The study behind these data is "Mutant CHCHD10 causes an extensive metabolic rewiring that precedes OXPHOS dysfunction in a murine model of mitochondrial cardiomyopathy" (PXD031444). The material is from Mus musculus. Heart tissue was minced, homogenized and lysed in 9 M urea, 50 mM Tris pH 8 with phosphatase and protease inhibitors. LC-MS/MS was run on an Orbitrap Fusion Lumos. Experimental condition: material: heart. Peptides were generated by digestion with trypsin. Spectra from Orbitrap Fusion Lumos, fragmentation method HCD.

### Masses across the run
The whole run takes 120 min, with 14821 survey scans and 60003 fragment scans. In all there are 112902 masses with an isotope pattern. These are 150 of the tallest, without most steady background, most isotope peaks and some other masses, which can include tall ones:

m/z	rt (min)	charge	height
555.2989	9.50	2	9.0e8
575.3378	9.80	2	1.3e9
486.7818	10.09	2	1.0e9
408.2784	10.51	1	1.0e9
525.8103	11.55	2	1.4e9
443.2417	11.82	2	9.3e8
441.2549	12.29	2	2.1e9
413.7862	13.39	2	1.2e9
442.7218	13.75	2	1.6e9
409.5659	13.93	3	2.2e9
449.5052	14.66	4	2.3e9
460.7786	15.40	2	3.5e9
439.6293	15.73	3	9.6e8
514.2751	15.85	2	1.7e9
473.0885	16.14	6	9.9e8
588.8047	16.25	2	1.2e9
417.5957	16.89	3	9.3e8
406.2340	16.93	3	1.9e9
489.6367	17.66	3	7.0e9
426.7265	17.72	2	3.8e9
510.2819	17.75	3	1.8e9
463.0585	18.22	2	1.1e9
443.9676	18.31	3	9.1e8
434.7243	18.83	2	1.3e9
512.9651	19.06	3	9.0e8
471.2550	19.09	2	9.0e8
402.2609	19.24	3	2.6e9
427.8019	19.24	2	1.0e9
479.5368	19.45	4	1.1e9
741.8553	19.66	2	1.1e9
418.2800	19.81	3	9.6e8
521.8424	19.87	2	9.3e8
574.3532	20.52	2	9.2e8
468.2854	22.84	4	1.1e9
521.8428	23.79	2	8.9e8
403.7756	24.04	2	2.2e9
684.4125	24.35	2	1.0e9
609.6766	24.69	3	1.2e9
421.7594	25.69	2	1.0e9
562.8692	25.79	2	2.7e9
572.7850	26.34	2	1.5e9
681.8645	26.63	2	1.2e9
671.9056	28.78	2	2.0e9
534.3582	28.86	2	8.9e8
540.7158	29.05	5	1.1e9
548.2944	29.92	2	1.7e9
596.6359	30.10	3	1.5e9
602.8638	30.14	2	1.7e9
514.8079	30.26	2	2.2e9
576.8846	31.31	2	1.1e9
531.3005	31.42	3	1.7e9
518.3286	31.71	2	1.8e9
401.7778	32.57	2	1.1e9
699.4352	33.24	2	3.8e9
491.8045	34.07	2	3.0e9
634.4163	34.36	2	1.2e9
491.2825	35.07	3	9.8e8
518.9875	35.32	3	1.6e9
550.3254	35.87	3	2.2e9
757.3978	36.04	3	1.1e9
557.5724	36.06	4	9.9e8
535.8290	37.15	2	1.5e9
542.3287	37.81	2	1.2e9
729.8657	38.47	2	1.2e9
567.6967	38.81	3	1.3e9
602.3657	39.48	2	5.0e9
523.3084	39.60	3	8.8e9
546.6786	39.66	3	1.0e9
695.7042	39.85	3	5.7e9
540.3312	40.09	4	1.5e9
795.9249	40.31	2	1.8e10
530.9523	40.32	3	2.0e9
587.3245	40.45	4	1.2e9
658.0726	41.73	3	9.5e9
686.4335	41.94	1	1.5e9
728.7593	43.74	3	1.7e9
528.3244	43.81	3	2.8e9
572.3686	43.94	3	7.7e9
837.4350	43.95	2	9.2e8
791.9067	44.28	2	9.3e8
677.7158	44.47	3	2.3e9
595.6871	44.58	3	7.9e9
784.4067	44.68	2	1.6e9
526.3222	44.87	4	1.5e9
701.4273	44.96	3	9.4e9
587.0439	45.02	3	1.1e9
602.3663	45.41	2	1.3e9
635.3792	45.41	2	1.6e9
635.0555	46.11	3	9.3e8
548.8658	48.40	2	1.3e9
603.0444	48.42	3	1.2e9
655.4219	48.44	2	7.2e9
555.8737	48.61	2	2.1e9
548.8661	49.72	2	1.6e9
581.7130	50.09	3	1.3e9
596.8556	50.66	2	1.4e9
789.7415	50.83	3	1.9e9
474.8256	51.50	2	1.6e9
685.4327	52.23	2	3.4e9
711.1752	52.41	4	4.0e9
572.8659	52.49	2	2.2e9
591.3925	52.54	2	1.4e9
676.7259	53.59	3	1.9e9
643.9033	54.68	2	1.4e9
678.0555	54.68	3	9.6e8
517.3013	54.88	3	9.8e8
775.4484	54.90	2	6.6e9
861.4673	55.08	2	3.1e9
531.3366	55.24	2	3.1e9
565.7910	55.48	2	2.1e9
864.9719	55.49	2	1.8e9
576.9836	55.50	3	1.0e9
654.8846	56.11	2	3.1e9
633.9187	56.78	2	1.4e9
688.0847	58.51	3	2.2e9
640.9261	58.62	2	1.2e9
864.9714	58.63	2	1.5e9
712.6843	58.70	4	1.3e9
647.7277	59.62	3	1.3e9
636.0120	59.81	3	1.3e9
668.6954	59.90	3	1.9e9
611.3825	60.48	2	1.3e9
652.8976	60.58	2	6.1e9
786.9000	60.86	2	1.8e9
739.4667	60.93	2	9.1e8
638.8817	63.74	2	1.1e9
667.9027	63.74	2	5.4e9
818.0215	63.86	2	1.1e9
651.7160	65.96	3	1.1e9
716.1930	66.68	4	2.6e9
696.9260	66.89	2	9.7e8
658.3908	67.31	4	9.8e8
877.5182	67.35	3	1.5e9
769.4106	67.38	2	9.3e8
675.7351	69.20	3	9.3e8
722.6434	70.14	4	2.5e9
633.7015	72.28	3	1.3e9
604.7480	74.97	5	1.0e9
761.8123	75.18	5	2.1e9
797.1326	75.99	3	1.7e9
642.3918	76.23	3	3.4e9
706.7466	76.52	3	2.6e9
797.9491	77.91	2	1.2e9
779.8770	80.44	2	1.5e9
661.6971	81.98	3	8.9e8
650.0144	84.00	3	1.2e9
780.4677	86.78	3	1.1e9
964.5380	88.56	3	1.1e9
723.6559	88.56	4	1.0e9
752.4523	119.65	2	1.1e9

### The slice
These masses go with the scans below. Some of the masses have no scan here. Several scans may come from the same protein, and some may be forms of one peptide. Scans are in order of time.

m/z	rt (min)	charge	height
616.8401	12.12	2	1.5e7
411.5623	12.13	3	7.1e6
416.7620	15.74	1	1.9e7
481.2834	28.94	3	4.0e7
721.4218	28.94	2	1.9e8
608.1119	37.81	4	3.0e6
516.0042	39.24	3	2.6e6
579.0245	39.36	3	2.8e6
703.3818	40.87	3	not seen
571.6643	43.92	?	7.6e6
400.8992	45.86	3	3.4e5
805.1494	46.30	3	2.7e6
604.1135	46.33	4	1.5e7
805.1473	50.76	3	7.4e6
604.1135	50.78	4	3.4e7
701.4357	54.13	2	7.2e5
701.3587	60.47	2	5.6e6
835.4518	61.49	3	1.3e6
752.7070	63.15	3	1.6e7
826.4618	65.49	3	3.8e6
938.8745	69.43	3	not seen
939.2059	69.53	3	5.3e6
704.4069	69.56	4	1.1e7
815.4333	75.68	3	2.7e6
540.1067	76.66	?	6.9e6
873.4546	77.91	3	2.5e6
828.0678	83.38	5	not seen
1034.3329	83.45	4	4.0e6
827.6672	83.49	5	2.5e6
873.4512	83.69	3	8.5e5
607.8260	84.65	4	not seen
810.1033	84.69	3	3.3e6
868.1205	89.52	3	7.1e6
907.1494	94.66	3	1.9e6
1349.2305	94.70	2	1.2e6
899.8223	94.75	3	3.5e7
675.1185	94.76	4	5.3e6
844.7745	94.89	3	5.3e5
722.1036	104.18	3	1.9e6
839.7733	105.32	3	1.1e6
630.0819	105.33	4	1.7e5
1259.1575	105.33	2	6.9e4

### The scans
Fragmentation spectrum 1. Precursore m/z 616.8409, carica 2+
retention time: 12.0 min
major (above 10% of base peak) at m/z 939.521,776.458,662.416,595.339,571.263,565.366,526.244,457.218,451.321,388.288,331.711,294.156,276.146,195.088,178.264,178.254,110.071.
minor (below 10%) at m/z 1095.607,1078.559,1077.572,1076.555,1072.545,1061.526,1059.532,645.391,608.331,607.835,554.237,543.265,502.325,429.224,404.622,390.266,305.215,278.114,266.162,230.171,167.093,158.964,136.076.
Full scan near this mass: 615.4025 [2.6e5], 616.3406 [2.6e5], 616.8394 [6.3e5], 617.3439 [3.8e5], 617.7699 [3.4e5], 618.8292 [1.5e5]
Top candidate: HGVYNPNK[TMTpro] [99%]
From: Malate dehydrogenase, mitochondrial (Mdh2, P08249)
Peak annotations: 662.416 -> y3, 195.088 -> b2, 294.156 -> b3, 276.146 -> b3-H2O, 110.071 -> Imm-H, 571.263 -> b5, 776.458 -> y4, 451.321 -> y1, 939.521 -> y5, 457.218 -> b4, 565.366 -> y2, 608.331 -> precursor-NH3^2, 543.265 -> a5, 429.224 -> a4, 266.162 -> a3, 136.076 -> Imm-Y, 1095.607 -> y7, 554.237 -> b5-NH3, 305.215 -> cleaved tag, 167.093 -> a2, 278.114 -> internal YN, 607.835 -> precursor-H2O^2, 645.391 -> y3-NH3

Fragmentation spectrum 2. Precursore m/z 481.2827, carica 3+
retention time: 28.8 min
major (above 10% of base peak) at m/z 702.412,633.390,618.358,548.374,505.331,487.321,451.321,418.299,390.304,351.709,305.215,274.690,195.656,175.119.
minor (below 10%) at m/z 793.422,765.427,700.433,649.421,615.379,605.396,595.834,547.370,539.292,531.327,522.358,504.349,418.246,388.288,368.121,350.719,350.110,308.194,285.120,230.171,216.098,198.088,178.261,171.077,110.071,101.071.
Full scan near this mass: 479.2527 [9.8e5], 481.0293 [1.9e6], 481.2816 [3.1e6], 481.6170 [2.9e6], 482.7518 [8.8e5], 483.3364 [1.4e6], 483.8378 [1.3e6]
Top candidate: [TMTpro]-ISQC[Carbamidomethyl]TPK[TMTpro] [99%]
From: Malate dehydrogenase, mitochondrial (Mdh2, P08249)
Peak annotations: 548.374 -> y2, 418.299 -> b1, 451.321 -> y1, 505.331 -> b2, 274.690 -> y2^2, 633.390 -> b3, 487.321 -> b2-H2O, 305.215 -> cleaved tag, 390.304 -> a1, 198.088 -> internal SQ-H2O, 605.396 -> a3, 615.379 -> b3-H2O, 793.422 -> b4, 101.071 -> Imm-Q, 216.098 -> internal SQ, 649.421 -> y3, 765.427 -> a4

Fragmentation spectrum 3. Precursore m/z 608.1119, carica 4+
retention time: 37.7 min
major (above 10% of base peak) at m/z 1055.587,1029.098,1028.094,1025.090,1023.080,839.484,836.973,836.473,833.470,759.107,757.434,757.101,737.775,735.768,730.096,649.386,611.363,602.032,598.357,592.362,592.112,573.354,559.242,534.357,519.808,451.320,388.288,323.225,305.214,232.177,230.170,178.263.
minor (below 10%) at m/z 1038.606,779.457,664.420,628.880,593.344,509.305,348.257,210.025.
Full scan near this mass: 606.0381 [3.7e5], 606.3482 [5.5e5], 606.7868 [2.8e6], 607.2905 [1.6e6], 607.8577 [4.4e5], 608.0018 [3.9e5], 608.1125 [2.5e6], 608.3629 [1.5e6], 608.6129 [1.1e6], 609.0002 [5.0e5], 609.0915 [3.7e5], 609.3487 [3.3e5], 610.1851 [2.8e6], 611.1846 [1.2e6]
Top candidate: [TMTpro]-K[TMTpro]GEDFVK[TMTpro]N[Deamidated]M[Oxidation]K[TMTpro] [98%]
From: Malate dehydrogenase, mitochondrial (Mdh2, P08249)
Peak annotations: 592.362 -> precursor-CH4SO^4 M+1, 592.112 -> precursor-CH4SO^4, 534.357 -> y2-CH4SO, 519.808 -> b4^2, 611.363 -> b8^3, 451.320 -> y1, 598.357 -> y2, 649.386 -> y3-CH4SO, 305.214 -> cleaved tag, 593.344 -> b5^2, 1038.606 -> b4

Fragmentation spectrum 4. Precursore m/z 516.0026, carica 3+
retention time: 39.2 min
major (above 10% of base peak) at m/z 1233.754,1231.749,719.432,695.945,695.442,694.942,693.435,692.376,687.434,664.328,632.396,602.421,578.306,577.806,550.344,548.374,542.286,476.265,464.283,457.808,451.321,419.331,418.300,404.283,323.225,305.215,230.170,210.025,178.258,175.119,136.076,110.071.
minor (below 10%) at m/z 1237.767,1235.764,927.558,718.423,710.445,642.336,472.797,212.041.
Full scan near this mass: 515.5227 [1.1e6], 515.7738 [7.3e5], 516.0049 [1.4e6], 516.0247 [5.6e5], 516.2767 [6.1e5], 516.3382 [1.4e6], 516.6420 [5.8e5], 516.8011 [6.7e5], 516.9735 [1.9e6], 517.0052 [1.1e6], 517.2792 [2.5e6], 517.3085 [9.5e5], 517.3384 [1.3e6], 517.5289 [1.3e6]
Top candidate: [TMTpro]-VVEPIRPK[TMTpro] [55%] or something else [45%]
From: 2-aminoethanethiol dioxygenase (Ado, Q6PDY2), if the peptide is right
Peak annotations: 451.321 -> y1, 632.396 -> b3, 457.808 -> y5^2, 548.374 -> y2, 404.283 -> b1, 305.215 -> cleaved tag

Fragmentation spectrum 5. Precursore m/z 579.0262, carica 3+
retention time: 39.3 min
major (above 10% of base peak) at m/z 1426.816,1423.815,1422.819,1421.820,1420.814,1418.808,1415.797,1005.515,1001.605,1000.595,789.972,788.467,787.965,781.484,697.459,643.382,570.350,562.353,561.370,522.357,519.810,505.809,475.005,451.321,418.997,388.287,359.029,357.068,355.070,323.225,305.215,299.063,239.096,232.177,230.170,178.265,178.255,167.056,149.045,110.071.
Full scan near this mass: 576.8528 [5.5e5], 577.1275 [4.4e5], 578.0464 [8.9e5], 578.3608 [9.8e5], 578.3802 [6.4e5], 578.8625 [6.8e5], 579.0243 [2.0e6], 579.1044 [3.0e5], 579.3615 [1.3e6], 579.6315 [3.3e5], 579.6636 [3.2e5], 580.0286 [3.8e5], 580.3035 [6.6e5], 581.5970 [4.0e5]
Top candidate: [TMTpro]-K[TMTpro]GEDFVK[TMTpro] [70%] or [TMTpro]-K[TMTpro]ADDVFK[TMTpro] [10%] or something else [20%]
The evidence is split between these peptides.
From: Malate dehydrogenase, mitochondrial (Mdh2, P08249), if the peptide is right
Peak annotations for the leading candidate: 451.321 -> y1, 305.215 -> cleaved tag, 519.810 -> b4^2, 697.459 -> y3

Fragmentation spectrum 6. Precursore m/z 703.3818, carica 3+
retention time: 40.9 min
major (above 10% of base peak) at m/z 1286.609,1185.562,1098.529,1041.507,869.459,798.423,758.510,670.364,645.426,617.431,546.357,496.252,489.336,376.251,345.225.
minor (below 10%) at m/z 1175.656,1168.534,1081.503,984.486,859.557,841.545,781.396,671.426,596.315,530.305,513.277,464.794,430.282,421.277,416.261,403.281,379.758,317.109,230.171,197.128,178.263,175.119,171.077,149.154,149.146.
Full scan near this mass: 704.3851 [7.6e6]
Top candidate: [TMTpro]-AIGVLTSGGDAQGM[Oxidation]NAAVR [90%]
From: ATP-dependent 6-phosphofructokinase, platelet type (Pfkp, Q9WUA3) (or a close relative)
Peak annotations: 645.426 -> b4, 546.357 -> b3, 758.510 -> b5, 670.364 -> y7-CH4SO, 1185.562 -> y13-CH4SO, 1098.529 -> y12-CH4SO, 798.423 -> y8-CH4SO, 869.459 -> y9-CH4SO, 376.251 -> b1, 1286.609 -> y14-CH4SO, 617.431 -> a4, 489.336 -> b2, 345.225 -> y3, 1041.507 -> y11-CH4SO, 175.119 -> y1, 859.557 -> b6, 984.486 -> y10-CH4SO, 513.277 -> y5-NH3, 416.261 -> y4, 317.109 -> internal SGGD, 530.305 -> y5, 841.545 -> b6-H2O, 1175.656 -> b10

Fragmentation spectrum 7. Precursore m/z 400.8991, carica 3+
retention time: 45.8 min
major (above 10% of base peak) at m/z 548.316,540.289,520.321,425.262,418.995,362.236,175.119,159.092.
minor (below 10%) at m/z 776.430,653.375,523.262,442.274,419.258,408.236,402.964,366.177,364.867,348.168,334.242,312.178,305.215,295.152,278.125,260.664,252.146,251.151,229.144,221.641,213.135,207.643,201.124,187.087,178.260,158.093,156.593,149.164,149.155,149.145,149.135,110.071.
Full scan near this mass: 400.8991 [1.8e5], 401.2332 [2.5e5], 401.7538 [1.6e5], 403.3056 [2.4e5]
Top candidate: [TMTpro]-GWIDLHR [99%]
From: Core-binding factor subunit beta (Cbfb, Q08024)
Peak annotations: 362.236 -> b1, 540.289 -> y4, 175.119 -> y1, 548.316 -> b2, 520.321 -> a2, 425.262 -> y3, 159.092 -> Imm-W, 312.178 -> y2, 110.071 -> Imm-H, 295.152 -> y2-NH3, 653.375 -> y5, 305.215 -> cleaved tag, 366.177 -> internal DLH, 156.593 -> y2^2, 158.093 -> y1-NH3, 776.430 -> b4, 251.151 -> internal LH, 334.242 -> a1, 523.262 -> y4-NH3, 213.135 -> y3^2, 408.236 -> y3-NH3

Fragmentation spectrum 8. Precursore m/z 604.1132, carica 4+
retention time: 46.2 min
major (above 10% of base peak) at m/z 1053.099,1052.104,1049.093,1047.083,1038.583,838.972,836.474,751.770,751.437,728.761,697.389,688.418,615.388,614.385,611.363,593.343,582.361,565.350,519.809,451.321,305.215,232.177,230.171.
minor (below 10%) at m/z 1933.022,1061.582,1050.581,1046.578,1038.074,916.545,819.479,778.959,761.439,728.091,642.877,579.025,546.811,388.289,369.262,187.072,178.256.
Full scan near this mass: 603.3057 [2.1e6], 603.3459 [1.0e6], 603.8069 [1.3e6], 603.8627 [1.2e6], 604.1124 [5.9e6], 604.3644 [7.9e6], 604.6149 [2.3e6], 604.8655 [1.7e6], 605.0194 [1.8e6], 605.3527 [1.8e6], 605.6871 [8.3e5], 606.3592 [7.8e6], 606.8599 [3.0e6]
Relative to scan 3, this peptide measures about 15.99 Da lighter. Recurring here: scan 3's b4^2, b5^2, b8^3 and y1. Moved by the same mass: scan 3's y2 to 582.361.
Top candidate: [TMTpro]-K[TMTpro]GEDFVK[TMTpro]N[Deamidated]MK[TMTpro] [99%]
From: Malate dehydrogenase, mitochondrial (Mdh2, P08249)
Peak annotations: 582.361 -> y2, 611.363 -> b8^3, 519.809 -> b4^2, 451.321 -> y1, 697.389 -> y3, 688.418 -> y6^2, 305.215 -> cleaved tag, 565.350 -> y4^2, 593.343 -> b5^2, 642.877 -> b6^2, 916.545 -> b8^2, 369.262 -> b1^2

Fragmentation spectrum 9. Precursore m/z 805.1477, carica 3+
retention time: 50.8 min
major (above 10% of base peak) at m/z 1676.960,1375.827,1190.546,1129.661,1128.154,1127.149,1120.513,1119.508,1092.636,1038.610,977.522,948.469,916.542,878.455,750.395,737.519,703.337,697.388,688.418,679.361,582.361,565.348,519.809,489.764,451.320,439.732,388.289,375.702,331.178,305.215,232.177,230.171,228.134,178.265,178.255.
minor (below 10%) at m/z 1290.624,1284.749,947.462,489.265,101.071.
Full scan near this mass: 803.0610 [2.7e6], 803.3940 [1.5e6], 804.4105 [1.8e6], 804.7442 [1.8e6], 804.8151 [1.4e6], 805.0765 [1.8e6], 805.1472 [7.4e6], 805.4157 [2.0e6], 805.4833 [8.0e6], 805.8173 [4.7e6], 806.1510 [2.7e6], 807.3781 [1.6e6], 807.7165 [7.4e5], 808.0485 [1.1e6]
The same neutral mass as scan 8, in a different charge state, but 5 min later. Shared peaks include scan 8's b4^2, b8^2, y1, y2, y3, y4^2 and y6^2.
Top candidate: [TMTpro]-K[TMTpro]GEDFVK[TMTpro]N[Deamidated]MK[TMTpro] [99%]
From: Malate dehydrogenase, mitochondrial (Mdh2, P08249)
Peak annotations: 582.361 -> y2, 916.542 -> b8^2, 1038.610 -> b4, 451.320 -> y1, 305.215 -> cleaved tag, 737.519 -> b1, 697.388 -> y3, 519.809 -> b4^2, 688.418 -> y6^2, 565.348 -> y4^2, 1375.827 -> y6, 1284.749 -> b6

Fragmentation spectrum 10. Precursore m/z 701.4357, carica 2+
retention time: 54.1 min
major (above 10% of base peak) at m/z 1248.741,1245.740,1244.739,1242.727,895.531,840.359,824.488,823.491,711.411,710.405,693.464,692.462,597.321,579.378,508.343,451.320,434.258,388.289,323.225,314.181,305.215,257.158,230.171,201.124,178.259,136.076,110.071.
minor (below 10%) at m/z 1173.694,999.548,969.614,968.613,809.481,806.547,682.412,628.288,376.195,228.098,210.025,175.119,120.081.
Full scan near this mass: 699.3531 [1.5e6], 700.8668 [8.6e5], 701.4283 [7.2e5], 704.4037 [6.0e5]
Top candidate: [TMTpro]-EYLIAGK[TMTpro] [99%]
From: Metalloproteinase inhibitor 2 (Timp2, P25785)
Peak annotations: 579.378 -> y3, 451.320 -> y1, 434.258 -> b1, 305.215 -> cleaved tag, 508.343 -> y2, 710.405 -> b3, 597.321 -> b2, 823.491 -> b4, 692.462 -> y4, 136.076 -> Imm-Y, 969.614 -> y6 M+1, 968.613 -> y6, 682.412 -> a3

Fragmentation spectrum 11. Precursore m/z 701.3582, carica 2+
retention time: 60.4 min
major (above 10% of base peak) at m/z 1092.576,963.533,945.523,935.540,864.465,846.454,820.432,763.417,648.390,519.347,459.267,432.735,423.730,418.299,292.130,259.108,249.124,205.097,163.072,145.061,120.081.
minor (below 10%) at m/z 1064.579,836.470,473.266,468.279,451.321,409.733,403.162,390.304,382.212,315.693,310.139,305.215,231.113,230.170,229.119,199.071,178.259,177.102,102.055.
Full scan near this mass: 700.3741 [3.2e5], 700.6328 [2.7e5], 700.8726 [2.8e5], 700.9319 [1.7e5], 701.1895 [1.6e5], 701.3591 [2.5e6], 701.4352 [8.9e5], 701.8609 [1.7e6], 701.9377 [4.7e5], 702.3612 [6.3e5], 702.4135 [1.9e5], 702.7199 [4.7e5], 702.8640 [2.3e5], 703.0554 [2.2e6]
Top candidate: [TMTpro]-ITEDTVEFGS [99%]
From: ATP-binding cassette sub-family D member 3 (Abcd3, P55096)
Peak annotations: 864.465 -> b5, 120.081 -> Imm-F, 846.454 -> b5-H2O, 763.417 -> b4, 1092.576 -> b7, 418.299 -> b1, 963.533 -> b6, 648.390 -> b3, 145.061 -> y2-H2O, 292.130 -> y3-H2O, 519.347 -> b2, 205.097 -> internal FG, 945.523 -> b6-H2O, 935.540 -> a6, 163.072 -> y2, 310.139 -> y3, 305.215 -> cleaved tag, 177.102 -> internal FG-CO, 229.119 -> internal VE, 836.470 -> a5, 102.055 -> Imm-E, 390.304 -> a1, 1064.579 -> a7

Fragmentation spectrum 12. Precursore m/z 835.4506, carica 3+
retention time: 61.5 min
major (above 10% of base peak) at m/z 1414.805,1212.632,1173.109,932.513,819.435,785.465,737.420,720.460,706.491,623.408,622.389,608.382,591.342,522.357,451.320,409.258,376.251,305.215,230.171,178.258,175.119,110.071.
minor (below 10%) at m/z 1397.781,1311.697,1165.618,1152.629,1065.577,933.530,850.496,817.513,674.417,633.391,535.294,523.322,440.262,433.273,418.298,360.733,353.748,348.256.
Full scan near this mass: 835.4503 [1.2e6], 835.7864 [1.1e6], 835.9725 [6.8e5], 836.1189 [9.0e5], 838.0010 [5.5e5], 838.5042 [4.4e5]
Top candidate: [TMTpro]-AFVDLTNQVSC[Carbamidomethyl]SGDVK[TMTpro]R [99%]
From: Phosphoacetylglucosamine mutase (Pgm3, Q9CYR6)
Peak annotations: 737.420 -> b4, 1212.632 -> y8, 305.215 -> cleaved tag, 175.119 -> y1, 376.251 -> b1, 622.389 -> b3, 706.491 -> y3, 850.496 -> b5, 523.322 -> b2, 353.748 -> y3^2, 1311.697 -> y9, 1065.577 -> b7, 933.530 -> b6-H2O, 348.256 -> a1, 1165.618 -> b16^2

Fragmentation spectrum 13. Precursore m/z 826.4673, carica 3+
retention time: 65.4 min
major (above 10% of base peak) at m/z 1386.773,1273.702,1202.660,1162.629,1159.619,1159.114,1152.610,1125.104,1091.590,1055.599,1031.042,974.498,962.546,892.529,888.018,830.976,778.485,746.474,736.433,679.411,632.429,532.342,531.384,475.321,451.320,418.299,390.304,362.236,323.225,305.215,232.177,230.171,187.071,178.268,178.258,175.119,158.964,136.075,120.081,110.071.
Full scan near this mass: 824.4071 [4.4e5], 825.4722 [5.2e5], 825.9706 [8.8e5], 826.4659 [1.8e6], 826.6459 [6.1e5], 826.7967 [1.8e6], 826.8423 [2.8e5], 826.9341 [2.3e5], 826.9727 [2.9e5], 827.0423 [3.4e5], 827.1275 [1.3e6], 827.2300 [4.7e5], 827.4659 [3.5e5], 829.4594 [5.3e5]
Top candidate: [TMTpro]-LITNSEEIAFYNGNK[TMTpro]R [90%]
From: ATP-binding cassette sub-family D member 3 (Abcd3, P55096)
Peak annotations: 418.299 -> b1, 531.384 -> b2, 1273.702 -> y8, 1091.590 -> b7, 305.215 -> cleaved tag, 175.119 -> y1, 120.081 -> Imm-F, 1202.660 -> y7, 1055.599 -> y6, 390.304 -> a1, 892.529 -> y5, 746.474 -> b4, 962.546 -> b6, 136.075 -> Imm-Y, 778.485 -> y4, 632.429 -> b3, 1386.773 -> y9

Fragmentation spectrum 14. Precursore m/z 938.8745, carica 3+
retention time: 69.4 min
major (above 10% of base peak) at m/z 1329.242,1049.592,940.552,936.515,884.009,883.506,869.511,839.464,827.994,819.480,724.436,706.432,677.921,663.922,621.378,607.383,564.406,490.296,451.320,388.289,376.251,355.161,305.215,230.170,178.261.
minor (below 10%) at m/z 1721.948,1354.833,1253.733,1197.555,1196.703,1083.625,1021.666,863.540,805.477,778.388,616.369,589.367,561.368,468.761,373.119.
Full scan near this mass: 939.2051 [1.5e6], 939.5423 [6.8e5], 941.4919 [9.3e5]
Top candidate: [TMTpro]-ANVK[TMTpro]GYLGPEQLPDC[Carbamidomethyl]LK[TMTpro] [99%]
From: Malate dehydrogenase, mitochondrial (Mdh2, P08249)
Peak annotations: 936.515 -> y5, 451.320 -> y1, 884.009 -> b11^2 M+1, 621.378 -> b6^2, 724.436 -> y3, 677.921 -> b7^2, 883.506 -> b11^2, 706.432 -> b8^2, 819.480 -> b10^2, 305.215 -> cleaved tag, 1049.592 -> y6, 376.251 -> b1, 490.296 -> b2, 564.406 -> y2, 839.464 -> y4, 355.161 -> internal PEQ, 1021.666 -> b4, 561.368 -> a3, 589.367 -> b3, 1354.833 -> b7, 373.119 -> internal PDC[Carbamidomethyl], 468.761 -> y5^2

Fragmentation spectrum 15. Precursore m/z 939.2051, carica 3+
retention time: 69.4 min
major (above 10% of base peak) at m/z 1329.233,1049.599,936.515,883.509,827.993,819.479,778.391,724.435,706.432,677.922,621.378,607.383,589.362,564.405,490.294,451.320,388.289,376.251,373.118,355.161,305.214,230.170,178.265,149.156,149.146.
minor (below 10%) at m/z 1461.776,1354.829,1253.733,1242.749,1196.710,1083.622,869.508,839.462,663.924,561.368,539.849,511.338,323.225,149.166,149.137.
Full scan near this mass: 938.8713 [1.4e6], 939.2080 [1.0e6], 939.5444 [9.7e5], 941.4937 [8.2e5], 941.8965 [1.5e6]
Top candidate: [TMTpro]-ANVK[TMTpro]GYLGPEQLPDC[Carbamidomethyl]LK[TMTpro] selected as M+1 [98%]
From: Malate dehydrogenase, mitochondrial (Mdh2, P08249)
Peak annotations: 936.515 -> y5, 451.320 -> y1, 724.435 -> y3, 621.378 -> b6^2, 883.509 -> b11^2, 706.432 -> b8^2, 305.214 -> cleaved tag, 677.922 -> b7^2, 819.479 -> b10^2, 564.405 -> y2, 1049.599 -> y6, 376.251 -> b1, 589.362 -> b3, 355.161 -> internal PEQ, 490.294 -> b2, 373.118 -> internal PDC[Carbamidomethyl], 511.338 -> b4^2, 839.462 -> y4, 539.849 -> b5^2, 561.368 -> a3, 1354.829 -> b7

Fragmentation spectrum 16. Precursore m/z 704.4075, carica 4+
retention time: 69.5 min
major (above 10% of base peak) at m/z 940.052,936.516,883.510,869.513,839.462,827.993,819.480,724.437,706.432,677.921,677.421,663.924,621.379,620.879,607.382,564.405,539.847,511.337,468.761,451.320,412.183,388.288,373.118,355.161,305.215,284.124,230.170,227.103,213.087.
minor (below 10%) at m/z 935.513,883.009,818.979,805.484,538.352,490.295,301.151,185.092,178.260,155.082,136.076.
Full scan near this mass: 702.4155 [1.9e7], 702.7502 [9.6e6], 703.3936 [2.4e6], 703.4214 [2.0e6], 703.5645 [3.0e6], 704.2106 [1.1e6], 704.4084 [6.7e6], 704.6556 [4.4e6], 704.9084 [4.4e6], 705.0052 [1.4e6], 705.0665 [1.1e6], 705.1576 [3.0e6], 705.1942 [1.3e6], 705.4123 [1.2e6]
Same neutral mass as scan 14, in a different charge state and at about the same time. Recurring here: scan 14's b10^2, b11^2, y1, y2, y3, y4, y5 and y5^2.
Top candidate: [TMTpro]-ANVK[TMTpro]GYLGPEQLPDC[Carbamidomethyl]LK[TMTpro] [99%]
From: Malate dehydrogenase, mitochondrial (Mdh2, P08249)
Peak annotations: 677.921 -> b7^2, 936.516 -> y5, 706.432 -> b8^2, 621.379 -> b6^2, 451.320 -> y1, 883.510 -> b11^2, 468.761 -> y5^2, 819.480 -> b10^2, 539.847 -> b5^2, 724.437 -> y3, 564.405 -> y2, 511.337 -> b4^2, 839.462 -> y4, 373.118 -> internal PDC[Carbamidomethyl], 355.161 -> internal PEQ, 213.087 -> internal PD, 305.215 -> cleaved tag, 940.052 -> b12^2, 412.183 -> internal GPEQ, 284.124 -> internal GPE, 227.103 -> internal PE, 136.076 -> Imm-Y, 155.082 -> internal GP, 490.295 -> b2, 185.092 -> internal PD-CO

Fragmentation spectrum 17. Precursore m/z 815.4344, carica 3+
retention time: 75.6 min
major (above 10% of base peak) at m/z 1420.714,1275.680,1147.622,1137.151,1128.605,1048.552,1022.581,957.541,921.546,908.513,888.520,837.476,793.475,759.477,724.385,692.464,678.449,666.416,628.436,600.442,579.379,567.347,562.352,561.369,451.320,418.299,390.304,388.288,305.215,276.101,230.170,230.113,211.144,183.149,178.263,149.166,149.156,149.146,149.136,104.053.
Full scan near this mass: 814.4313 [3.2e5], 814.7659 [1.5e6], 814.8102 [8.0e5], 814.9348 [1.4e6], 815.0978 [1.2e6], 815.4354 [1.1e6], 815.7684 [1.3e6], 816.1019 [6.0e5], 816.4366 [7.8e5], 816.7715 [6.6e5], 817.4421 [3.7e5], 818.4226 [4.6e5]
Top candidate: [TMTpro]-LPLMEC[Carbamidomethyl]VQM[Oxidation]TQDVQK[TMTpro] [99%]
From: ATP-dependent 6-phosphofructokinase, platelet type (Pfkp, Q9WUA3)
Peak annotations: 418.299 -> b1, 451.320 -> y1, 579.379 -> y2, 628.436 -> b3, 888.520 -> b5, 759.477 -> b4, 1048.552 -> b6, 305.215 -> cleaved tag, 562.352 -> y2-NH3, 678.449 -> y3, 793.475 -> y4, 183.149 -> internal PL-CO, 1147.622 -> b7, 211.144 -> internal PL, 390.304 -> a1, 1022.581 -> y6, 230.113 -> internal TQ, 104.053 -> Imm-M, 1275.680 -> b8, 561.369 -> y2-H2O, 600.442 -> a3, 276.101 -> internal QM[Oxidation]
Probable second peptide in the scan: [TMTpro]-VYVGNASVAQDITQLQK[TMTpro], charge 3, m/z 814.80; its peaks: 567.347 -> b2, 666.416 -> b3, 692.464 -> y3, 837.476 -> b5, 908.513 -> b6

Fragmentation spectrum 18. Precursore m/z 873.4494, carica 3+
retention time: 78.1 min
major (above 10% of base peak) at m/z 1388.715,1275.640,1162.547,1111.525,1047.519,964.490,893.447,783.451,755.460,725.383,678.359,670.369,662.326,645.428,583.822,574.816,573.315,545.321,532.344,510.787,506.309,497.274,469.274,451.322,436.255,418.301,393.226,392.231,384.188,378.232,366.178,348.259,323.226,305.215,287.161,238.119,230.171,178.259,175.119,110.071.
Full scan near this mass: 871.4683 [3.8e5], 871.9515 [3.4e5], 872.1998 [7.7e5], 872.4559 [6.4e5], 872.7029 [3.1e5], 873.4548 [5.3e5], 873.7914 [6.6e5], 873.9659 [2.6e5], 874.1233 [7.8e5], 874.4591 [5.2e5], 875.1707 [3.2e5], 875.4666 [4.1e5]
Top candidate: [TMTpro]-MHPLPGTQLLDM[Oxidation]AGGTGDIAFR [99%]
From: 2-methoxy-6-polyprenyl-1,4-benzoquinol methylase, mitochondrial (Coq5, Q9CXI0)
Peak annotations: 573.315 -> b2, 783.451 -> b4, 1162.547 -> y12-CH4SO, 506.309 -> y4, 893.447 -> y9, 1047.519 -> y11-CH4SO, 436.255 -> b1, 755.460 -> a4, 545.321 -> a2, 964.490 -> y10, 574.816 -> b8-H2O^2, 305.215 -> cleaved tag, 384.188 -> internal PGTQ, 1275.640 -> y13-CH4SO, 175.119 -> y1, 583.822 -> b8^2, 670.369 -> b3, 392.231 -> b4^2, 110.071 -> Imm-H, 393.226 -> y3, 510.787 -> b7-H2O^2, 1111.525 -> y11, 497.274 -> internal PGTQL, 1388.715 -> y14-CH4SO, 678.359 -> y6, 287.161 -> b2^2

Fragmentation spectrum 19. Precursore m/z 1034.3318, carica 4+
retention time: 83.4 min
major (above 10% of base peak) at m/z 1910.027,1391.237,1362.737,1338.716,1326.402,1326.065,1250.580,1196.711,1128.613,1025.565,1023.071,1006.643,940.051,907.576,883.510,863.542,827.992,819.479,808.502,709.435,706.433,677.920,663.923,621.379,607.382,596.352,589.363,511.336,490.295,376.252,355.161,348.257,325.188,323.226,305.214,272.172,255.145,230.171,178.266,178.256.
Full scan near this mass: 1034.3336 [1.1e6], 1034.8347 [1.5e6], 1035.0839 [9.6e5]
Relative to scan 14, the neutral mass is about 1319.70 Da heavier. Recurring here: scan 14's b1, b2, b3, b6^2, b7^2, b8^2, b10^2 and b11^2. Shifted by that mass, divided by the ion's charge: scan 14's y5^2 to 1128.613 (y18^2 here).
Top candidate: [TMTpro]-ANVK[TMTpro]GYLGPEQLPDC[Carbamidomethyl]LK[TMTpro]GC[Carbamidomethyl]DVVVIPAGVPR [99%]
From: Malate dehydrogenase, mitochondrial (Mdh2, P08249)
Peak annotations: 596.352 -> y6, 677.920 -> b7^2, 1006.643 -> y10, 621.379 -> b6^2, 883.510 -> b11^2, 706.433 -> b8^2, 940.051 -> b12^2, 709.435 -> y7, 1128.613 -> y18^2, 305.214 -> cleaved tag, 907.576 -> y9, 1338.716 -> y13, 808.502 -> y8, 272.172 -> y2, 819.479 -> b10^2, 490.295 -> b2, 376.252 -> b1, 255.145 -> y2-NH3, 348.257 -> a1, 355.161 -> internal PEQ, 589.363 -> b3, 325.188 -> internal PAGV, 511.336 -> b4^2

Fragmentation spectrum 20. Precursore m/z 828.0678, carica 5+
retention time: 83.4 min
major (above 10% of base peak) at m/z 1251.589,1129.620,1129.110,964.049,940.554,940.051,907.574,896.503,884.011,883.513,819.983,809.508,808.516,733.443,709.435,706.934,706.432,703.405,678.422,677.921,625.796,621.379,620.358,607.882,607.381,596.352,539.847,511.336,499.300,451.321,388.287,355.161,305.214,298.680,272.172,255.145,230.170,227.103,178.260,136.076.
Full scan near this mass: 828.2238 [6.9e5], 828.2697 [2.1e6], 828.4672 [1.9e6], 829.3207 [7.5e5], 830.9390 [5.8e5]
Top candidate: [TMTpro]-ANVK[TMTpro]GYLGPEQLPDC[Carbamidomethyl]LK[TMTpro]GC[Carbamidomethyl]DVVVIPAGVPR selected as M+2 [90%]
From: Malate dehydrogenase, mitochondrial (Mdh2, P08249)
Peak annotations: 596.352 -> y6, 706.934 -> b8^2 M+1, 621.379 -> b6^2, 678.422 -> b7^2 M+1, 706.432 -> b8^2, 677.921 -> b7^2, 136.076 -> Imm-Y, 884.011 -> b11^2 M+1, 539.847 -> b5^2, 883.513 -> b11^2, 305.214 -> cleaved tag, 709.435 -> y7, 940.554 -> b12^2 M+1, 355.161 -> internal PEQ, 511.336 -> b4^2, 272.172 -> y2, 298.680 -> y6^2, 907.574 -> y9, 499.300 -> y5, 227.103 -> internal PE, 255.145 -> y2-NH3, 940.051 -> b12^2

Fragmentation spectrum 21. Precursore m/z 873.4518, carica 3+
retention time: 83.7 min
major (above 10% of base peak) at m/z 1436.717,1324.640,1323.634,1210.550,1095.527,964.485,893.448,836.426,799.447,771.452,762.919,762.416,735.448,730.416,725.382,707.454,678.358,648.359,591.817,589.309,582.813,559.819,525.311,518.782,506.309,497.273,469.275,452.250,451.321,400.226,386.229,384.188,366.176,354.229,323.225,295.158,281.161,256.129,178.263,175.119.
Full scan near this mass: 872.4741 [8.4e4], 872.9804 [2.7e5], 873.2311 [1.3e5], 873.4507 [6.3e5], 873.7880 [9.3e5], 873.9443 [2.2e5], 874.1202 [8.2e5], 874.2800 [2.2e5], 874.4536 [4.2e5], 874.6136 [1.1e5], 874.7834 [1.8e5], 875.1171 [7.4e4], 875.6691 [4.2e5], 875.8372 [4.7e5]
The same precursor as scan 18, but 6 min later. A modification may sit on another residue here, which would move the fragments between the two sites. Recurring here: scan 18's y1, y4, y6, y9 and y10.
Top candidate: [TMTpro]-M[Oxidation]HPLPGTQLLDMAGGTGDIAFR [99%]
From: 2-methoxy-6-polyprenyl-1,4-benzoquinol methylase, mitochondrial (Coq5, Q9CXI0)
Peak annotations: 589.309 -> b2, 799.447 -> b4, 893.448 -> y9, 964.485 -> y10, 735.448 -> b4-CH4SO, 1210.550 -> y12, 506.309 -> y4, 1095.527 -> y11, 525.311 -> b2-CH4SO, 384.188 -> internal PGTQ, 452.250 -> b1, 1324.640 -> y13 M+1, 400.226 -> b4^2, 771.452 -> a4, 1323.634 -> y13, 175.119 -> y1, 518.782 -> b7-H2O^2, 295.158 -> b2^2, 762.919 -> b11^2 M+1, 497.273 -> internal PGTQL, 591.817 -> b8^2, 762.416 -> b11^2, 836.426 -> y8, 648.359 -> b9^2, 256.129 -> internal PGT, 678.358 -> y6, 582.813 -> b8-H2O^2, 1436.717 -> y14

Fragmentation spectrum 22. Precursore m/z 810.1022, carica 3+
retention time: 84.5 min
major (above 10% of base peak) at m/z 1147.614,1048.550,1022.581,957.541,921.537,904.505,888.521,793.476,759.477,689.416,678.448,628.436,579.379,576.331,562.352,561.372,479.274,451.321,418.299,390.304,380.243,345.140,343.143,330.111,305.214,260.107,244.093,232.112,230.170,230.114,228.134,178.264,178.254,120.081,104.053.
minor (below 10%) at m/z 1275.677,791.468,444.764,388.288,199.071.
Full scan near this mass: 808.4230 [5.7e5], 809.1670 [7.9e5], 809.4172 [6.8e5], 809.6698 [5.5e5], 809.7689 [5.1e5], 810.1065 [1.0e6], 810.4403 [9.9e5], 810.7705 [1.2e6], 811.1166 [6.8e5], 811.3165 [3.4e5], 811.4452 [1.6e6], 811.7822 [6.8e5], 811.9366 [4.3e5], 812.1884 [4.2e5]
Relative to scan 17, the neutral mass is about 16.00 Da lighter. Recurring here: that scan's b6, b7, b8, y1, y2, y3, y4 and y6.
Top candidate: [TMTpro]-LPLMEC[Carbamidomethyl]VQMTQDVQK[TMTpro] [99%]
From: ATP-dependent 6-phosphofructokinase, platelet type (Pfkp, Q9WUA3)
Peak annotations: 418.299 -> b1, 628.436 -> b3, 579.379 -> y2, 451.321 -> y1, 759.477 -> b4, 888.521 -> b5, 678.448 -> y3, 793.476 -> y4, 1048.550 -> b6, 305.214 -> cleaved tag, 562.352 -> y2-NH3, 104.053 -> Imm-M, 390.304 -> a1, 1022.581 -> y6, 921.537 -> y5, 1147.614 -> b7, 244.093 -> internal QD, 345.140 -> internal TQD, 260.107 -> internal C[Carbamidomethyl]V, 232.112 -> internal C[Carbamidomethyl]V-CO, 561.372 -> y2-H2O, 904.505 -> y5-NH3, 230.114 -> internal TQ, 228.134 -> internal VQ, 1275.677 -> b8

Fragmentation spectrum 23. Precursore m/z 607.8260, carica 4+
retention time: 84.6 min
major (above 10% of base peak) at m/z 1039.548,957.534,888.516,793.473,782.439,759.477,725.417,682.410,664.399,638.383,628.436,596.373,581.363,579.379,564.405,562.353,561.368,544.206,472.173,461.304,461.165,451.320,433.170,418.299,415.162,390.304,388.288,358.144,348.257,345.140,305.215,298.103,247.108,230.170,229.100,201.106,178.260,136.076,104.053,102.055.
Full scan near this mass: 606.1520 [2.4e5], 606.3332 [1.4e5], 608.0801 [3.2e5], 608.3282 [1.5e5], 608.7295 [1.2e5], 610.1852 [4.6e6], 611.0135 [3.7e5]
Same neutral mass as scan 22, in a different charge state and at about the same time. The peaks in common include scan 22's b1, b3, b4, b5, y1, y2 and y4.
Top candidate: [TMTpro]-LPLMEC[Carbamidomethyl]VQMTQDVQK[TMTpro] [90%]
From: ATP-dependent 6-phosphofructokinase, platelet type (Pfkp, Q9WUA3)
Peak annotations: 418.299 -> b1, 628.436 -> b3, 451.320 -> y1, 579.379 -> y2, 305.215 -> cleaved tag, 562.353 -> y2-NH3, 104.053 -> Imm-M, 759.477 -> b4, 888.516 -> b5, 793.473 -> y4, 345.140 -> internal TQD, 390.304 -> a1, 102.055 -> Imm-E, 561.368 -> y2-H2O

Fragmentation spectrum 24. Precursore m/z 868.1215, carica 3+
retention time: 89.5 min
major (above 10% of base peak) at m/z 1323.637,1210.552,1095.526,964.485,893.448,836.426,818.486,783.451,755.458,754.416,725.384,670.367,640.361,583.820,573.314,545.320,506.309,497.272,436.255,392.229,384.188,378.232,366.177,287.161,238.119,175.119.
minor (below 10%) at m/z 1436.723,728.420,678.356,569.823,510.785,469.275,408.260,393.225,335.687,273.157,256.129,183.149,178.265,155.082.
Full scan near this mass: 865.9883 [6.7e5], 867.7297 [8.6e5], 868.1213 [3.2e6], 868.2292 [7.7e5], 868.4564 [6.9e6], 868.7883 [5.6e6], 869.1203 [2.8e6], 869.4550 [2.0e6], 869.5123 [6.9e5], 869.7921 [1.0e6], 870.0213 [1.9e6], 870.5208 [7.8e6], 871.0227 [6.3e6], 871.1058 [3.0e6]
Compared with scan 18, the neutral mass is about 15.98 Da lighter. Recurring here: scan 18's b4^2, b8^2, y1, y3, y4, y6, y9 and y10. Shifted by that mass: that scan's y11 to 1095.526.
Top candidate: [TMTpro]-MHPLPGTQLLDMAGGTGDIAFR [99%]
From: 2-methoxy-6-polyprenyl-1,4-benzoquinol methylase, mitochondrial (Coq5, Q9CXI0)
Peak annotations: 573.314 -> b2, 783.451 -> b4, 893.448 -> y9, 436.255 -> b1, 506.309 -> y4, 1210.552 -> y12, 964.485 -> y10, 755.458 -> a4, 1095.526 -> y11, 384.188 -> internal PGTQ, 1323.637 -> y13, 392.229 -> b4^2, 545.320 -> a2, 583.820 -> b8^2, 754.416 -> b11^2, 175.119 -> y1, 287.161 -> b2^2, 497.272 -> internal PGTQL, 670.367 -> b3, 640.361 -> b9^2, 238.119 -> internal PGT-H2O, 836.426 -> y8, 256.129 -> internal PGT, 510.785 -> b7-H2O^2, 335.687 -> b3^2, 1436.723 -> y14, 155.082 -> internal PG, 408.260 -> a1, 393.225 -> y3, 678.356 -> y6

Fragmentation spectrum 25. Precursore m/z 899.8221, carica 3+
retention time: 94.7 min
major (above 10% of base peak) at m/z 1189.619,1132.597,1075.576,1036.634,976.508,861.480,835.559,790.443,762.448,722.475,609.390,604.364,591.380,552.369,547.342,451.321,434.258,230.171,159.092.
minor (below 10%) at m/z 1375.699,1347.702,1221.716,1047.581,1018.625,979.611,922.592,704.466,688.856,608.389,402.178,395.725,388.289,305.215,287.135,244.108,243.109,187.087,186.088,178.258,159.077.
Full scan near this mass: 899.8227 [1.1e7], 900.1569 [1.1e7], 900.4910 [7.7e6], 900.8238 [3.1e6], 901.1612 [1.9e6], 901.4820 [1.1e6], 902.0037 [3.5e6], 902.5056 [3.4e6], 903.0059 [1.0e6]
Top candidate: [TMTpro]-EIGWADVGGWTGQGGSILGTK[TMTpro] [99%]
From: ATP-dependent 6-phosphofructokinase, platelet type (Pfkp, Q9WUA3)
Peak annotations: 609.390 -> y3, 976.508 -> b6, 722.475 -> y4, 159.092 -> Imm-W, 1189.619 -> b9, 451.321 -> y1, 1075.576 -> b7, 434.258 -> b1, 604.364 -> b3, 552.369 -> y2, 790.443 -> b4, 547.342 -> b2, 861.480 -> b5, 1132.597 -> b8, 1036.634 -> y8, 591.380 -> y3-H2O, 762.448 -> a4, 835.559 -> y5, 1347.702 -> a10, 704.466 -> y4-H2O, 305.215 -> cleaved tag, 979.611 -> y7, 1375.699 -> b10, 922.592 -> y6, 1221.716 -> y10, 186.088 -> internal GQ, 244.108 -> internal GW, 287.135 -> internal TGQ, 1047.581 -> a7, 402.178 -> internal GGWT, 159.077 -> internal TG, 1018.625 -> y8-H2O, 243.109 -> internal GQG

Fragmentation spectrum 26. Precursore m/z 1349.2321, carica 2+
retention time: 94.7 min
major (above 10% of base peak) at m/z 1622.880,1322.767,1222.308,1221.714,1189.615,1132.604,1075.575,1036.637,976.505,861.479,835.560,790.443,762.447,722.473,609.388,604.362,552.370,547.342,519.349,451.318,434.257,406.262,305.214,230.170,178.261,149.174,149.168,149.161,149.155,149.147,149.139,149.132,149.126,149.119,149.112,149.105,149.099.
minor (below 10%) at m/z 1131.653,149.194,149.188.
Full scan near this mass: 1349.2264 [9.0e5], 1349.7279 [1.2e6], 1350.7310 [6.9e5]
Same neutral mass as scan 25, at another charge and at about the same time. Recurring here: scan 25's b9, y1, y2, y3, y4, y5, y8 and y10.
Top candidate: [TMTpro]-EIGWADVGGWTGQGGSILGTK[TMTpro] [99%]
From: ATP-dependent 6-phosphofructokinase, platelet type (Pfkp, Q9WUA3)
Peak annotations: 434.257 -> b1, 976.505 -> b6, 609.388 -> y3, 722.473 -> y4, 790.443 -> b4, 604.362 -> b3, 451.318 -> y1, 1075.575 -> b7, 762.447 -> a4, 547.342 -> b2, 552.370 -> y2, 861.479 -> b5, 1189.615 -> b9, 406.262 -> a1, 1036.637 -> y8, 305.214 -> cleaved tag, 1622.880 -> y14, 1221.714 -> y10, 835.560 -> y5, 1322.767 -> y11, 1132.604 -> b8, 519.349 -> a2

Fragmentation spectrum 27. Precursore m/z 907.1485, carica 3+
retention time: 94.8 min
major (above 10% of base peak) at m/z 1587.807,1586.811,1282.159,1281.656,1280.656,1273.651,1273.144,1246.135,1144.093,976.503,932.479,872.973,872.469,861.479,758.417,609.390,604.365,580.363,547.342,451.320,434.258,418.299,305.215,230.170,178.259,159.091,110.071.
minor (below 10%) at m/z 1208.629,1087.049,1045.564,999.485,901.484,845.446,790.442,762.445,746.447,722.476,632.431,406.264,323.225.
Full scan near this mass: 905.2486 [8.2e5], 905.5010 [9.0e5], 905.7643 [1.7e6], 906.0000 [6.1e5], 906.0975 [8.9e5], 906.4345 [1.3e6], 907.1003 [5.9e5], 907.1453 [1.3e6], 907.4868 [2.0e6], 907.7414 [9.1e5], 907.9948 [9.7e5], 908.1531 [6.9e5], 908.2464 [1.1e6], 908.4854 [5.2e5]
Top candidate: unknown

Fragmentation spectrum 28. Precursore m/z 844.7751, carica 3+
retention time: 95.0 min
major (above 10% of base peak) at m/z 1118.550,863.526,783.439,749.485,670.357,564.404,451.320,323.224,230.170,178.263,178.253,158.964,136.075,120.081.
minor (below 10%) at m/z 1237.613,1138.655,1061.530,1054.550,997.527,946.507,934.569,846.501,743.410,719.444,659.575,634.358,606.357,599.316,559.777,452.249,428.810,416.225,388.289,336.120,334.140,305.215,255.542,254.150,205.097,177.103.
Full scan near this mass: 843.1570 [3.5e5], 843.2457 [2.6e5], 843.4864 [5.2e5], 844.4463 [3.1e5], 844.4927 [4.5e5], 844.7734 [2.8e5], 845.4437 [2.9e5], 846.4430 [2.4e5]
Top candidate: [TMTpro]-M[Oxidation]FAIYDGFEGFANGQIK[TMTpro] [99%]
From: ATP-dependent 6-phosphofructokinase, platelet type (Pfkp, Q9WUA3)
Peak annotations: 451.320 -> y1, 783.439 -> b4, 120.081 -> Imm-F, 564.404 -> y2, 670.357 -> b3, 1118.550 -> b7, 749.485 -> y4, 136.075 -> Imm-Y, 863.526 -> y5, 934.569 -> y6, 997.527 -> b6-CH4SO, 1061.530 -> b6, 336.120 -> internal YDG, 946.507 -> b5, 846.501 -> y5-NH3, 719.444 -> b4-CH4SO, 305.215 -> cleaved tag, 634.358 -> y9^2, 177.103 -> internal GF-CO, 452.249 -> b1, 1138.655 -> y8, 606.357 -> b3-CH4SO, 599.316 -> b2, 1054.550 -> b7-CH4SO, 334.140 -> internal GFE, 205.097 -> internal GF

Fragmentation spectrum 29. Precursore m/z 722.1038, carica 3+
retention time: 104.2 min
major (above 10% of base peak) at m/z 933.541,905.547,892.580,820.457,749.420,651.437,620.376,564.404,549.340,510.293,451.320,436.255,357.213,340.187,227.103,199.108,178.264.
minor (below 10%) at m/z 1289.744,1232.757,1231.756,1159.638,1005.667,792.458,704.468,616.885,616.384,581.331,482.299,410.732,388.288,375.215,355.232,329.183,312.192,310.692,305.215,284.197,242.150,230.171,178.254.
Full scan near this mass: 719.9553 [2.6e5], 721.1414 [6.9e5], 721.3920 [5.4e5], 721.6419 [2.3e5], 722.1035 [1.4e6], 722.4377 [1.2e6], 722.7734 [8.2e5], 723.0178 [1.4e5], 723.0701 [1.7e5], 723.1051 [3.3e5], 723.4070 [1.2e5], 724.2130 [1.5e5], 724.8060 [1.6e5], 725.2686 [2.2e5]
Top candidate: [TMTpro]-MIAEAIPELK[Acetyl]ASIK[TMTpro] [90%]
From: Malate dehydrogenase, mitochondrial (Mdh2, P08249)
Peak annotations: 820.457 -> b5, 933.541 -> b6, 451.320 -> y1, 651.437 -> y3, 749.420 -> b4, 227.103 -> internal PE, 549.340 -> b2, 564.404 -> y2, 620.376 -> b3, 510.293 -> internal PELK[Acetyl], 340.187 -> internal IPE, 892.580 -> y5, 436.255 -> b1, 199.108 -> internal PE-CO, 905.547 -> a6, 284.197 -> internal LK[Acetyl], 704.468 -> y4-H2O, 305.215 -> cleaved tag, 1232.757 -> y8 M+1, 1159.638 -> b8, 581.331 -> internal PELK[Acetyl]A, 792.458 -> a5, 1231.756 -> y8, 242.150 -> internal K[Acetyl]A, 329.183 -> internal K[Acetyl]AS, 1005.667 -> y6, 355.232 -> internal LK[Acetyl]A, 616.384 -> y8^2

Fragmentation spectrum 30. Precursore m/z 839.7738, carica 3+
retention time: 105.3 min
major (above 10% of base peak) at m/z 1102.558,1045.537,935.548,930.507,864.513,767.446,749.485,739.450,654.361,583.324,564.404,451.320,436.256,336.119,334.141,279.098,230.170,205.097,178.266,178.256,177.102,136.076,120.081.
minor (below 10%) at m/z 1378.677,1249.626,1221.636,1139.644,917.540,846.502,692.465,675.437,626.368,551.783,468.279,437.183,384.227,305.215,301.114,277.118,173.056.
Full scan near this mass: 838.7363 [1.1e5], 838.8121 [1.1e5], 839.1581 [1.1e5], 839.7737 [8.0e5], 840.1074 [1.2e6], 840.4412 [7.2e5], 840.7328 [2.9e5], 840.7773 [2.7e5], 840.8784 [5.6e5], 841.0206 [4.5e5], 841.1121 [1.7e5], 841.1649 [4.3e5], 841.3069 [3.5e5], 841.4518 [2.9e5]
Compared with scan 28, this peptide measures about 15.00 Da lighter. The peaks in common include scan 28's y1, y2 and y4.
Top candidate: [TMTpro]-MFAIYDGFEGFAN[Deamidated]GQIK[TMTpro] [99%]
From: ATP-dependent 6-phosphofructokinase, platelet type (Pfkp, Q9WUA3)
Peak annotations: 767.446 -> b4, 451.320 -> y1, 654.361 -> b3, 120.081 -> Imm-F, 1102.558 -> b7, 564.404 -> y2, 864.513 -> y5, 136.076 -> Imm-Y, 1045.537 -> b6, 436.256 -> b1, 583.324 -> b2, 930.507 -> b5, 935.548 -> y6, 749.485 -> y4, 177.102 -> internal GF-CO, 336.119 -> internal YDG, 279.098 -> internal YD, 205.097 -> internal GF, 334.141 -> internal GFE, 739.450 -> a4, 301.114 -> internal N[Deamidated]GQ, 692.465 -> y3, 1139.644 -> y8, 277.118 -> internal FE, 626.368 -> a3, 305.215 -> cleaved tag, 675.437 -> y3-NH3, 1249.626 -> b8, 1221.636 -> a8, 468.279 -> y6^2, 1378.677 -> b9, 173.056 -> internal DG

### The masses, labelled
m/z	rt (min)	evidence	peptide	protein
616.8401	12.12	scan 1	HGVYNPNK[TMTpro]	Mdh2
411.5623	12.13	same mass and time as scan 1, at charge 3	HGVYNPNK[TMTpro]	Mdh2
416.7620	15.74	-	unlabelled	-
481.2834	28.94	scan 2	[TMTpro]-ISQC[Carbamidomethyl]TPK[TMTpro]	Mdh2
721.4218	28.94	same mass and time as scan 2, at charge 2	[TMTpro]-ISQC[Carbamidomethyl]TPK[TMTpro]	Mdh2
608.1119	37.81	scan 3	[TMTpro]-K[TMTpro]GEDFVK[TMTpro]N[Deamidated]M[Oxidation]K[TMTpro]	Mdh2
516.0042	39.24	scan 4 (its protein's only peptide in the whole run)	[TMTpro]-VVEPIRPK[TMTpro] (uncertain)	Ado, if the peptide is right (rests on one peptide)
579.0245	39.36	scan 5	[TMTpro]-K[TMTpro]GEDFVK[TMTpro] (uncertain)	Mdh2, if the peptide is right
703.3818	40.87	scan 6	[TMTpro]-AIGVLTSGGDAQGM[Oxidation]NAAVR	Pfkp (or a close relative)
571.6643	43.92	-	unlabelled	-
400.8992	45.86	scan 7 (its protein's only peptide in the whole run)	[TMTpro]-GWIDLHR	Cbfb (rests on one peptide)
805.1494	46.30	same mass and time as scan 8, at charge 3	[TMTpro]-K[TMTpro]GEDFVK[TMTpro]N[Deamidated]MK[TMTpro]	Mdh2
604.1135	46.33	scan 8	[TMTpro]-K[TMTpro]GEDFVK[TMTpro]N[Deamidated]MK[TMTpro]	Mdh2
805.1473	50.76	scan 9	[TMTpro]-K[TMTpro]GEDFVK[TMTpro]N[Deamidated]MK[TMTpro]	Mdh2
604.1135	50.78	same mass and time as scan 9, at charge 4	[TMTpro]-K[TMTpro]GEDFVK[TMTpro]N[Deamidated]MK[TMTpro]	Mdh2
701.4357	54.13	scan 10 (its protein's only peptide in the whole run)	[TMTpro]-EYLIAGK[TMTpro]	Timp2 (rests on one peptide)
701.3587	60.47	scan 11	[TMTpro]-ITEDTVEFGS	Abcd3
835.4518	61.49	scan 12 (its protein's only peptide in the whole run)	[TMTpro]-AFVDLTNQVSC[Carbamidomethyl]SGDVK[TMTpro]R	Pgm3 (rests on one peptide)
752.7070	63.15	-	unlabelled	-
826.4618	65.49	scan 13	[TMTpro]-LITNSEEIAFYNGNK[TMTpro]R	Abcd3
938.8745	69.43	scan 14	[TMTpro]-ANVK[TMTpro]GYLGPEQLPDC[Carbamidomethyl]LK[TMTpro]	Mdh2
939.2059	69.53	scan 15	[TMTpro]-ANVK[TMTpro]GYLGPEQLPDC[Carbamidomethyl]LK[TMTpro] selected as M+1	Mdh2
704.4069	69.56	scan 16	[TMTpro]-ANVK[TMTpro]GYLGPEQLPDC[Carbamidomethyl]LK[TMTpro]	Mdh2
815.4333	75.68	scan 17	[TMTpro]-LPLMEC[Carbamidomethyl]VQM[Oxidation]TQDVQK[TMTpro]	Pfkp
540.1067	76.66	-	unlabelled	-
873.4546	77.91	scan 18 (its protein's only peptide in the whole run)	[TMTpro]-MHPLPGTQLLDM[Oxidation]AGGTGDIAFR	Coq5 (rests on one peptide)
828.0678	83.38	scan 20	[TMTpro]-ANVK[TMTpro]GYLGPEQLPDC[Carbamidomethyl]LK[TMTpro]GC[Carbamidomethyl]DVVVIPAGVPR selected as M+2	Mdh2
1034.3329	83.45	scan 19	[TMTpro]-ANVK[TMTpro]GYLGPEQLPDC[Carbamidomethyl]LK[TMTpro]GC[Carbamidomethyl]DVVVIPAGVPR	Mdh2
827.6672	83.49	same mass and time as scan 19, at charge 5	[TMTpro]-ANVK[TMTpro]GYLGPEQLPDC[Carbamidomethyl]LK[TMTpro]GC[Carbamidomethyl]DVVVIPAGVPR	Mdh2
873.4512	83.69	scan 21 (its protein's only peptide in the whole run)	[TMTpro]-M[Oxidation]HPLPGTQLLDMAGGTGDIAFR	Coq5 (rests on one peptide)
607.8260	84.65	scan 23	[TMTpro]-LPLMEC[Carbamidomethyl]VQMTQDVQK[TMTpro]	Pfkp
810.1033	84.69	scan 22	[TMTpro]-LPLMEC[Carbamidomethyl]VQMTQDVQK[TMTpro]	Pfkp
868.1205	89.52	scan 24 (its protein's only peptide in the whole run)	[TMTpro]-MHPLPGTQLLDMAGGTGDIAFR	Coq5 (rests on one peptide)
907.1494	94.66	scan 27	unlabelled	-
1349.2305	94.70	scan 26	[TMTpro]-EIGWADVGGWTGQGGSILGTK[TMTpro]	Pfkp
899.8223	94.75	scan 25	[TMTpro]-EIGWADVGGWTGQGGSILGTK[TMTpro]	Pfkp
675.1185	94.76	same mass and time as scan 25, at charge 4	[TMTpro]-EIGWADVGGWTGQGGSILGTK[TMTpro]	Pfkp
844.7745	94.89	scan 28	[TMTpro]-M[Oxidation]FAIYDGFEGFANGQIK[TMTpro]	Pfkp
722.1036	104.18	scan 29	[TMTpro]-MIAEAIPELK[Acetyl]ASIK[TMTpro]	Mdh2
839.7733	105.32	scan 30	[TMTpro]-MFAIYDGFEGFAN[Deamidated]GQIK[TMTpro]	Pfkp
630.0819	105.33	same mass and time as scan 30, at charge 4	[TMTpro]-MFAIYDGFEGFAN[Deamidated]GQIK[TMTpro]	Pfkp
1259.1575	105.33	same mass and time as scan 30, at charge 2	[TMTpro]-MFAIYDGFEGFAN[Deamidated]GQIK[TMTpro]	Pfkp

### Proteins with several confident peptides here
- Scans 1, 2, 3, 8, 9, 14, 15, 16, 19, 20 and 29: 6 peptides of Malate dehydrogenase, mitochondrial (Mdh2, P08249). These scans cover residues 75-104, 158-165, 209-215 and 315-338 of its 338 residues. Scan 5 may belong here too.
- Scans 6, 17, 22, 23, 25, 26, 28 and 30: 4 peptides of ATP-dependent 6-phosphofructokinase, platelet type (Pfkp, Q9WUA3). These scans cover residues 25-43, 354-368 and 442-479 of its 784 residues. 1 of the peptides could also come from a close relative.
- Scans 11 and 13: 2 peptides of ATP-binding cassette sub-family D member 3 (Abcd3, P55096). These scans cover residues 272-287 and 650-659 of its 659 residues.